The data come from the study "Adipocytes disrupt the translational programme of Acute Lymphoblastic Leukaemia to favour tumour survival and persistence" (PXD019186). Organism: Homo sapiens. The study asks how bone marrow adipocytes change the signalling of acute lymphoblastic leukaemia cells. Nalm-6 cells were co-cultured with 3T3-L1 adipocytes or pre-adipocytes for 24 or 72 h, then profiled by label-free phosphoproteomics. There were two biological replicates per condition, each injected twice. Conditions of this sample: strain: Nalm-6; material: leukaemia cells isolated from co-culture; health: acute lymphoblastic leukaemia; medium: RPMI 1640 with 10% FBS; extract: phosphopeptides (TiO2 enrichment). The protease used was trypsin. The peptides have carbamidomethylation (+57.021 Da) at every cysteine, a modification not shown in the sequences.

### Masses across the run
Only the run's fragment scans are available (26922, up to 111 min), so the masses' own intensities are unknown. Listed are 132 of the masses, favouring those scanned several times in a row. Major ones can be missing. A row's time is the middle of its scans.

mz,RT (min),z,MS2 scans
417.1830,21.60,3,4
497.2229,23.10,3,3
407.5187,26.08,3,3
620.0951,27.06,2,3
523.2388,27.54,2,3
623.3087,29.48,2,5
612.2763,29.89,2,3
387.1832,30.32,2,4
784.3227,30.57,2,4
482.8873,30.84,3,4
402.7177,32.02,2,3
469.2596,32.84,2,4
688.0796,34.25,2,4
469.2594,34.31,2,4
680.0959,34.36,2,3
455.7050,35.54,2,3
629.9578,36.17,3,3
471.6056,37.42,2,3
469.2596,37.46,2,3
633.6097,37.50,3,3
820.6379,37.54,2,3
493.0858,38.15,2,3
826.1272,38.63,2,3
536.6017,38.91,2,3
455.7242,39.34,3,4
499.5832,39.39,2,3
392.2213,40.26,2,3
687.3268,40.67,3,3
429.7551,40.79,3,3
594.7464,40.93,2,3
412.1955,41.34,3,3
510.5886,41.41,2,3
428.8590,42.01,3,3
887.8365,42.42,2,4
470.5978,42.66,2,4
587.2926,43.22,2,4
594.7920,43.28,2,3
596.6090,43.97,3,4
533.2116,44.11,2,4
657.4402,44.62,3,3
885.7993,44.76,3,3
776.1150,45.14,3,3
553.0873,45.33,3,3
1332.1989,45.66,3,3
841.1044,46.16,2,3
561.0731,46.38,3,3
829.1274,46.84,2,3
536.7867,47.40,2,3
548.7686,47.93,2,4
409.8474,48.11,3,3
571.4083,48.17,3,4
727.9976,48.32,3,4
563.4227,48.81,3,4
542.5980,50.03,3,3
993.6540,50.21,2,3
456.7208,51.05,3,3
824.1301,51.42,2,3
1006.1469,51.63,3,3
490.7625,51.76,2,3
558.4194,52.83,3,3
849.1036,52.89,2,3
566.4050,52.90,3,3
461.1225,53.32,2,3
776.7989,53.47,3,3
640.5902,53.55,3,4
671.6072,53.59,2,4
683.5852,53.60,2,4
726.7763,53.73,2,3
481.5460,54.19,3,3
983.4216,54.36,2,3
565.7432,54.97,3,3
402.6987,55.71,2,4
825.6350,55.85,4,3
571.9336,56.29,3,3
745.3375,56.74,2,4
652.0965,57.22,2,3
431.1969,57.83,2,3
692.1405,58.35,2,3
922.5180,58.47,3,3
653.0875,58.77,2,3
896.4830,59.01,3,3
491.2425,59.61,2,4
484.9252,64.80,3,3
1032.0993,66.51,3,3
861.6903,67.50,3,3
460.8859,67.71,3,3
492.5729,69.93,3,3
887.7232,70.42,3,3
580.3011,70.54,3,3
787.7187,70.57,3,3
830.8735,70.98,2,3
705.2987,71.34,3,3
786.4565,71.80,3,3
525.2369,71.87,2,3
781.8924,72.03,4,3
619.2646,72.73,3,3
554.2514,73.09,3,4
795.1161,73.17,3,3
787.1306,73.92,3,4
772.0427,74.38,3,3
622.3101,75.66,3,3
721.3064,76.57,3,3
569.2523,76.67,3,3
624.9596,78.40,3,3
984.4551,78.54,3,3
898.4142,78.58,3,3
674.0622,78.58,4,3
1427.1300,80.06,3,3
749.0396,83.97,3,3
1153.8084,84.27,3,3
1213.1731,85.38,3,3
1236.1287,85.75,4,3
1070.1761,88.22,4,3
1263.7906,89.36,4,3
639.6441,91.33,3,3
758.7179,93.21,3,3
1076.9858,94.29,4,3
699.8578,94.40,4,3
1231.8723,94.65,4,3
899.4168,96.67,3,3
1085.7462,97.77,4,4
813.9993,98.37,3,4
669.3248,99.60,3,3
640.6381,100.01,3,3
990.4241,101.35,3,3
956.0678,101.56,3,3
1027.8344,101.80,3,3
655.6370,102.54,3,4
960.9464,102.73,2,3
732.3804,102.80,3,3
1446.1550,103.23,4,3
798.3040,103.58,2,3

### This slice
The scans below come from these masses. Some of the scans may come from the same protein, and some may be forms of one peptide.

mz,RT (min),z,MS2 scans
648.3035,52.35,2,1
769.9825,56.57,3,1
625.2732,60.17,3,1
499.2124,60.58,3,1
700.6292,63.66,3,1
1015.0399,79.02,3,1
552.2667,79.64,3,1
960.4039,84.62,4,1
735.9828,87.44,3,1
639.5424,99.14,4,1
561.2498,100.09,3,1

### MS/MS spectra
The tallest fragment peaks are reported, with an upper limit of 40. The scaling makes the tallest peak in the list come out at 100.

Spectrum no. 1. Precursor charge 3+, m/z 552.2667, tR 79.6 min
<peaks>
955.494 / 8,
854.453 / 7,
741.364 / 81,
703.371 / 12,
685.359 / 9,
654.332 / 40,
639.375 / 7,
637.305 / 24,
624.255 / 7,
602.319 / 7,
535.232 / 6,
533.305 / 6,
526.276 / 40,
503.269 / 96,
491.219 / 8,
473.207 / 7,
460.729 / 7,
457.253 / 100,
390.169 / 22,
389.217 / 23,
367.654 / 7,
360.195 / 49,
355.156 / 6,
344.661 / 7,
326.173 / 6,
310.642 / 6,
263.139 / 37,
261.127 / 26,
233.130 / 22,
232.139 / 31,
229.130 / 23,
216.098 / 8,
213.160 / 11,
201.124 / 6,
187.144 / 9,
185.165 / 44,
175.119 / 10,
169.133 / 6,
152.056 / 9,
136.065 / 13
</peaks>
Leading candidate: LVM[+15.9949]LETLSQS[+79.9663]PQGR
Estimated probability: 99%
Protein: Poly(rC)-binding protein 1 (PCBP1, Q15365)
Peak annotations:
- y1, 175.12
- a2, 185.17
- int(LS), 201.12
- b2, 213.16
- int(SQ), 216.10
- y4++, 229.13
- y2, 232.14
- int(M[+15.9949]L-CO), 233.13
- int(M[+15.9949]L), 261.13
- b3, 360.20
- y6-H2O++, 367.65
- int(M[+15.9949]LE), 390.17
- y4, 457.25
- int(M[+15.9949]LET), 491.22
- y5-H3PO4, 526.28
- b5, 602.32
- y5, 624.26
- b6-CH4SO, 639.38
- y6-H3PO4, 654.33
- b6-H2O, 685.36
- b6, 703.37
- y7-H3PO4, 741.36
- y8-H3PO4, 854.45
- y9-H3PO4, 955.49

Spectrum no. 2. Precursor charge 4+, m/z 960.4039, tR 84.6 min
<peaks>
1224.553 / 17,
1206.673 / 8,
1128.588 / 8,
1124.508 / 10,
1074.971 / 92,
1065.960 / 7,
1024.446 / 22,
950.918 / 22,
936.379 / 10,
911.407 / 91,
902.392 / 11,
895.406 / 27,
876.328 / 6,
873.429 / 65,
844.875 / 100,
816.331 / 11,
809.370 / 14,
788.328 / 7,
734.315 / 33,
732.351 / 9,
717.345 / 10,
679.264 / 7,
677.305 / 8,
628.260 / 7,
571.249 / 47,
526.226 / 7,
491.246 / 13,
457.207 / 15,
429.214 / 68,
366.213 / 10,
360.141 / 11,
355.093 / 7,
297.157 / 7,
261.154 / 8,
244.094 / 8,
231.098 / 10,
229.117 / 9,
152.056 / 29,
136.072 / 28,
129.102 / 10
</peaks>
Leading candidate: [-17.0265]-QIS[+79.9663]YNYSDLDQSNVTEETPEGEEHHPVADTENK
Estimated probability: 85%
Protein: SERPINE1 mRNA-binding protein 1 (SERBP1, Q8NC51)
Peak annotations:
- y1-H2O, 129.10
- int(DL), 229.12
- int(TE), 231.10
- int(DQ), 244.09
- y2, 261.15
- int(TEE), 360.14
- b4-H3PO4, 457.21
- y4, 491.25
- b5-H3PO4, 571.25
- y6, 677.31
- int(PEGEEH), 679.26
- b6-H3PO4, 734.32
- y15++, 844.88
- y8, 873.43
- y16++, 895.41
- b8-H3PO4, 936.38
- y17-H2O++, 950.92
- y18++, 1024.45
- y19-H2O++, 1065.96
- y19++, 1074.97
- y20++, 1124.51

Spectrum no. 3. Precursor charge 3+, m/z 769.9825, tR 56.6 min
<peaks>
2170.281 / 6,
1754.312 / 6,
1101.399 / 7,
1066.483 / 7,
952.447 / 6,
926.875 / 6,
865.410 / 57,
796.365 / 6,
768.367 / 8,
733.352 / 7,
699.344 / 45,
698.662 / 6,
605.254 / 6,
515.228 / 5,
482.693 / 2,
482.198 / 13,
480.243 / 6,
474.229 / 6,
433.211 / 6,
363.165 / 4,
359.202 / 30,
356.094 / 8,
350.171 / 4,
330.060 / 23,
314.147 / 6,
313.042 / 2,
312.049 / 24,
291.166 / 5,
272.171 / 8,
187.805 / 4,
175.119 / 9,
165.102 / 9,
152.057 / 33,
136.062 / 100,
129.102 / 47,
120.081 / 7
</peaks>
Leading candidate: KTEMDKS[+79.9663]PFNSPS[+79.9663]PQDSPR
Estimated probability: 98%
Protein: Nuclear factor 1 C-type (NFIC, P08651)
Peak annotations:
- imm(F), 120.08
- y1, 175.12
- y2, 272.17
- y6++, 350.17
- y3, 359.20
- y8-H3PO4++, 433.21
- y4, 474.23
- y8++, 482.20
- b5, 605.25
- y6, 699.34
- b6, 733.35
- y7-H3PO4, 768.37
- y8-H3PO4, 865.41
- y9-H3PO4, 952.45
- y10-H3PO4, 1066.48

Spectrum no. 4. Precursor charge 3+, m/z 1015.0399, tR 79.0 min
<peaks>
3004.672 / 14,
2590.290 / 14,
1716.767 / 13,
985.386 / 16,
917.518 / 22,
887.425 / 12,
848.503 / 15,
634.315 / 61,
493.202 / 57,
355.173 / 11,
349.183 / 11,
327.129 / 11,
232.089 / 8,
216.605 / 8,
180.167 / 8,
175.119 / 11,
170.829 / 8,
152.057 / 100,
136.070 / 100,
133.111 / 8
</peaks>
Leading candidate: SGSMEEDVDTSPGGDYYTS[+79.9663]PSS[+79.9663]PTSSSR
Estimated probability: 15%
Other possibilities: SGSMEEDVDTS[+79.9663]PGGDYYTSPSS[+79.9663]PTSSSR - 10%; SGSMEEDVDTSPGGDYY[+79.9663]TSPSS[+79.9663]PTSSSR - 10%; SGSMEEDVDTSPGGDYYT[+79.9663]SPSS[+79.9663]PTSSSR - 5%
The fragments leave the site open.
Protein: Nuclear factor 1 C-type (NFIC, P08651), if the peptide is right
Peak annotations for the first candidate:
- y1, 175.12
- b3, 232.09
- int(PGGD), 327.13
- y3, 349.18
- y9++, 493.20
- y6, 634.32
- y9-H3PO4, 887.43
- y9, 985.39

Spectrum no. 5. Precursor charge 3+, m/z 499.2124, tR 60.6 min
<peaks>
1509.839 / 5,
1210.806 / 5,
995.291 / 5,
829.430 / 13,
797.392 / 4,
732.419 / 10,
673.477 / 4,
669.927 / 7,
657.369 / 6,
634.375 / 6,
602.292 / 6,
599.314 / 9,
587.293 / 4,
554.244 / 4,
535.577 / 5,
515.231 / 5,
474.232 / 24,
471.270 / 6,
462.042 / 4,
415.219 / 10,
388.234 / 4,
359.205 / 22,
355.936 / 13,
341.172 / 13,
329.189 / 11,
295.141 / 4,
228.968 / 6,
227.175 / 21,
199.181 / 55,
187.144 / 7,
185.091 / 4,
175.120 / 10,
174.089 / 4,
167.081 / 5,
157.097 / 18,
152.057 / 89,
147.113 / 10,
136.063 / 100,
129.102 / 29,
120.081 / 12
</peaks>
Leading candidate: SPFNS[+79.9663]PSPQDSPR
Estimated probability: 45%
Other possibilities: SPFNSPS[+79.9663]PQDSPR - 40%; S[+79.9663]PFNSPSPQDSPR - 15%
The fragments leave the site open.
Protein: Nuclear factor 1 C-type (NFIC, P08651)
Peak annotations for the first candidate:
- imm(F), 120.08
- a2, 157.10
- b2-H2O, 167.08
- y1, 175.12
- b2, 185.09
- y6-H2O++, 341.17
- y3, 359.21
- y4, 474.23
- b5-H3PO4, 515.23
- y5, 602.29

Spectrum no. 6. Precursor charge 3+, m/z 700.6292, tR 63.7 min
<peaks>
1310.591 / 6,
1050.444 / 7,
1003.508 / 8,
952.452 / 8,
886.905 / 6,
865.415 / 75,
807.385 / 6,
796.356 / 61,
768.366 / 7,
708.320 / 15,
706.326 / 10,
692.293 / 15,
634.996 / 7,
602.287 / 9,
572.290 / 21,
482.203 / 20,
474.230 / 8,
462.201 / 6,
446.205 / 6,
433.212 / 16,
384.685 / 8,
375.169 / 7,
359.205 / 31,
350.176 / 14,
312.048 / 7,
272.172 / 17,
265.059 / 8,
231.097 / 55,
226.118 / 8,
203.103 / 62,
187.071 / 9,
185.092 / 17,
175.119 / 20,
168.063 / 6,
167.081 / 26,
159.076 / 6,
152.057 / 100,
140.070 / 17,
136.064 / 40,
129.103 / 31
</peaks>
Against scan 3, the neutral mass is about 208.06 Da lighter. Recurring here: scan 3's y1, y2, y3, y4, y6++ and y8++.
Leading candidate: TEMDKSPFNSPS[+79.9663]PQDSPR
Estimated probability: 99%
Protein: Nuclear factor 1 C-type (NFIC, P08651)
Peak annotations:
- int(SP-H2O), 167.08
- y1, 175.12
- int(SP), 185.09
- a2, 203.10
- int(PQ), 226.12
- b2, 231.10
- int(PS[+79.9663]), 265.06
- y2, 272.17
- y6++, 350.18
- y3, 359.21
- int(MDK), 375.17
- y7-H3PO4++, 384.69
- y8-H3PO4++, 433.21
- int(SPFN), 446.21
- int(MDKS), 462.20
- y4, 474.23
- y8++, 482.20
- y5, 602.29
- b6, 692.29
- y7-H3PO4, 768.37
- y8-H3PO4, 865.42
- y9-H3PO4, 952.45
- b9, 1050.44
- y12-H3PO4, 1310.59

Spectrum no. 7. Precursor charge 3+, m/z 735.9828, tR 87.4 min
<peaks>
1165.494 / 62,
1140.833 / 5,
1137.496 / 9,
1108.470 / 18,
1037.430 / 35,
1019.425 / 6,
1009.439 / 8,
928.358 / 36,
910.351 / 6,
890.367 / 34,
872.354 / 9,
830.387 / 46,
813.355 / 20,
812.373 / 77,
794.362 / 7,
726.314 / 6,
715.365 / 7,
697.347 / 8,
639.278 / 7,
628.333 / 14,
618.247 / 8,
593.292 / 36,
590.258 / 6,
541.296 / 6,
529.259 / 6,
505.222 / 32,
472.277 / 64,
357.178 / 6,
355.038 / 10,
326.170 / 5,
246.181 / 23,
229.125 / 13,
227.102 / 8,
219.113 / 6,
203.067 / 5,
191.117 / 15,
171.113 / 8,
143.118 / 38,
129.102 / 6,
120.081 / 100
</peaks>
Leading candidate: FAMMHGGTGFAGIDSSS[+79.9663]PEVK
Estimated probability: 95%
Protein: Poly(rC)-binding protein 1 (PCBP1, Q15365)
Peak annotations:
- imm(F), 120.08
- y1-H2O, 129.10
- int(GI-CO), 143.12
- int(GI), 171.11
- a2, 191.12
- int(DS), 203.07
- b2, 219.11
- int(PE), 227.10
- y2, 246.18
- int(PEV), 326.17
- int(AGID), 357.18
- y4, 472.28
- y5-H3PO4, 541.30
- a5, 590.26
- b5, 618.25
- y6-H3PO4, 628.33
- y5, 639.28
- y7-H3PO4, 715.37
- y6, 726.31
- y8-H3PO4, 830.39
- b9-H2O, 872.35
- b9, 890.37
- y8-H2O, 910.35
- y8, 928.36
- a10, 1009.44
- b10-H2O, 1019.43
- b10, 1037.43
- b11, 1108.47
- a12, 1137.50
- b12, 1165.49

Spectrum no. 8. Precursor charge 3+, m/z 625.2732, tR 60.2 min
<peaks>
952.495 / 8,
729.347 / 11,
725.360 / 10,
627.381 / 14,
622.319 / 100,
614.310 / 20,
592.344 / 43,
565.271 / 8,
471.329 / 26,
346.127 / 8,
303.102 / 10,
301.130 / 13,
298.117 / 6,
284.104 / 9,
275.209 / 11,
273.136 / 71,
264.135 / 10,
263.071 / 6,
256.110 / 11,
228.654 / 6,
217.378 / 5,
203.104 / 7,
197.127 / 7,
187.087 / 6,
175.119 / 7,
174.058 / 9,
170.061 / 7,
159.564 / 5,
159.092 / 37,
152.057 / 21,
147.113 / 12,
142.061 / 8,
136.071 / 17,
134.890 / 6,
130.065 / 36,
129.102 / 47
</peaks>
Leading candidate: NWTEDM[+15.9949]EGGISS[+79.9663]PVKK
Estimated probability: 75%
Other possibilities: NWTEDM[+15.9949]EGGIS[+79.9663]SPVKK - 15%
The fragments leave the site open.
Protein: Nuclear factor 1 C-type (NFIC, P08651)
Peak annotations for the first candidate:
- y1-H2O, 129.10
- y1, 147.11
- imm(W), 159.09
- a2, 273.14
- y2, 275.21
- b2-NH3, 284.10
- b2, 301.13
- int(TED), 346.13
- y4, 471.33
- y6-H3PO4, 627.38
- y6, 725.36
- y9, 952.50

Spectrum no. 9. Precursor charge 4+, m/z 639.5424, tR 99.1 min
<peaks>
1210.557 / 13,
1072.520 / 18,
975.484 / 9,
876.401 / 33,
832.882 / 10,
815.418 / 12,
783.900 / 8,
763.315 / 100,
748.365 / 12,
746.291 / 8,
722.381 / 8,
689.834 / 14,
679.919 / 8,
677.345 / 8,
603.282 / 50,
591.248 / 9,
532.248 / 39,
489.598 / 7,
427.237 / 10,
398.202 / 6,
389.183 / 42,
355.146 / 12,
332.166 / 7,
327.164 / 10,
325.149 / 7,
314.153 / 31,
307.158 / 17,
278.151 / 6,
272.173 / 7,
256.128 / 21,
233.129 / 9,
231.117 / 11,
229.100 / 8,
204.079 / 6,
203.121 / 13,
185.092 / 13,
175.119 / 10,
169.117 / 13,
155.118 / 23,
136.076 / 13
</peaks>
Leading candidate: VMTIPYQPMPASS[+79.9663]PVICAGGQDR
Estimated probability: 60%
Other possibilities: VMTIPYQPMPAS[+79.9663]SPVICAGGQDR - 15%; VMTIPY[+79.9663]QPMPASSPVICAGGQDR - 5%; VMT[+79.9663]IPYQPMPASSPVICAGGQDR - 5%
The fragments leave the site open.
Protein: Poly(rC)-binding protein 1 (PCBP1, Q15365)
Peak annotations for the first candidate:
- imm(Y), 136.08
- y1, 175.12
- a2, 203.12
- int(PM), 229.10
- b2, 231.12
- int(PAS), 256.13
- b3-H2O, 314.15
- b3, 332.17
- int(PYQ), 389.18
- b4-H2O, 427.24
- y5, 532.25
- y6, 603.28
- y7-NH3, 746.29
- y7, 763.32
- b7-H2O, 815.42
- y8, 876.40
- y10, 1072.52

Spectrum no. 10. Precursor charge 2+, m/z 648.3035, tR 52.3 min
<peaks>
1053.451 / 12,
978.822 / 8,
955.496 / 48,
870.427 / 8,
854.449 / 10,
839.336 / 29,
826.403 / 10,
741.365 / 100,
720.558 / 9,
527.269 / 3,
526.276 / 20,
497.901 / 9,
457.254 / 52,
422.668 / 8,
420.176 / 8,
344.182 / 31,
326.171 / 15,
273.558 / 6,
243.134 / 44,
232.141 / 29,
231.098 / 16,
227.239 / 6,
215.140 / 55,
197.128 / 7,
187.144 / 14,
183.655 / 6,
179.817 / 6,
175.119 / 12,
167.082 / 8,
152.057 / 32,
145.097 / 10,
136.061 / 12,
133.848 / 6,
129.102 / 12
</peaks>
Against scan 1, the neutral mass is about 359.19 Da lighter. Recurring here: that scan's y1, y2 and y4. Shifted by that mass: that scan's b5 to 243.13 (b2 here), b6 to 344.18 (b3 here).
Leading candidate: LETLSQS[+79.9663]PQGR
Estimated probability: 98%
Protein: Poly(rC)-binding protein 1 (PCBP1, Q15365)
Peak annotations:
- y1, 175.12
- a2, 215.14
- int(ET), 231.10
- y2, 232.14
- b2, 243.13
- b3-H2O, 326.17
- b3, 344.18
- y7++, 420.18
- y4, 457.25
- y5-H3PO4, 526.28
- b7-H3PO4, 741.37
- y7, 839.34
- y8-H3PO4, 854.45
- y9-H3PO4, 955.50

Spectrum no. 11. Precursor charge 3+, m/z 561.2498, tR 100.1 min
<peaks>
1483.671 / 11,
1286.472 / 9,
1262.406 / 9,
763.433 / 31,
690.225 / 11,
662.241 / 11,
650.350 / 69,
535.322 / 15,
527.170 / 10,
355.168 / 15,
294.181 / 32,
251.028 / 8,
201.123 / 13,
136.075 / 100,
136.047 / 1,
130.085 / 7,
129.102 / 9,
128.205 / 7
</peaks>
Leading candidate: LSS[+79.9663]TDDGYIDLQFK
Estimated probability: 50%
Other possibilities: LSST[+79.9663]DDGYIDLQFK - 30%; LSSTDDGY[+79.9663]IDLQFK - 10%
The fragments leave the site open.
Protein: Transmembrane protein 230 (TMEM230, Q96A57)
Peak annotations for the first candidate:
- y1-H2O, 129.10
- y1-NH3, 130.09
- imm(Y), 136.08
- b2, 201.12
- y2, 294.18
- y4, 535.32
- y5, 650.35
- y6, 763.43

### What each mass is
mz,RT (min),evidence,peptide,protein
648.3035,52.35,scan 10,LETLSQS[+79.9663]PQGR,PCBP1
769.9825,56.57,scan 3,KTEMDKS[+79.9663]PFNSPS[+79.9663]PQDSPR,NFIC
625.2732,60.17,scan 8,NWTEDM[+15.9949]EGGISS[+79.9663]PVKK (site uncertain),NFIC
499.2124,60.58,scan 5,SPFNS[+79.9663]PSPQDSPR (site uncertain),NFIC
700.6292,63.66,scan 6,TEMDKSPFNSPS[+79.9663]PQDSPR,NFIC
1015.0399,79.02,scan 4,SGSMEEDVDTSPGGDYYTS[+79.9663]PSS[+79.9663]PTSSSR (only a guess),"NFIC, if the peptide is right"
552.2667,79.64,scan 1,LVM[+15.9949]LETLSQS[+79.9663]PQGR,PCBP1
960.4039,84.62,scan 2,[-17.0265]-QIS[+79.9663]YNYSDLDQSNVTEETPEGEEHHPVADTENK,SERBP1
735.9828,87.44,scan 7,FAMMHGGTGFAGIDSSS[+79.9663]PEVK,PCBP1
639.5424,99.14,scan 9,VMTIPYQPMPASS[+79.9663]PVICAGGQDR (site uncertain),PCBP1
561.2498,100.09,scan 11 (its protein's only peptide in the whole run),LSS[+79.9663]TDDGYIDLQFK (site uncertain),TMEM230 (rests on one peptide)

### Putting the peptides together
- Scans 1, 7, 9 and 10: 4 peptides of Poly(rC)-binding protein 1 (PCBP1, Q15365). These scans cover residues 164-200 and 248-268 of its 356 residues.
- Scans 3, 5, 6 and 8: 4 peptides of Nuclear factor 1 C-type (NFIC, P08651). These scans cover residues 312-345 of its 508 residues. Scan 4 may belong here too.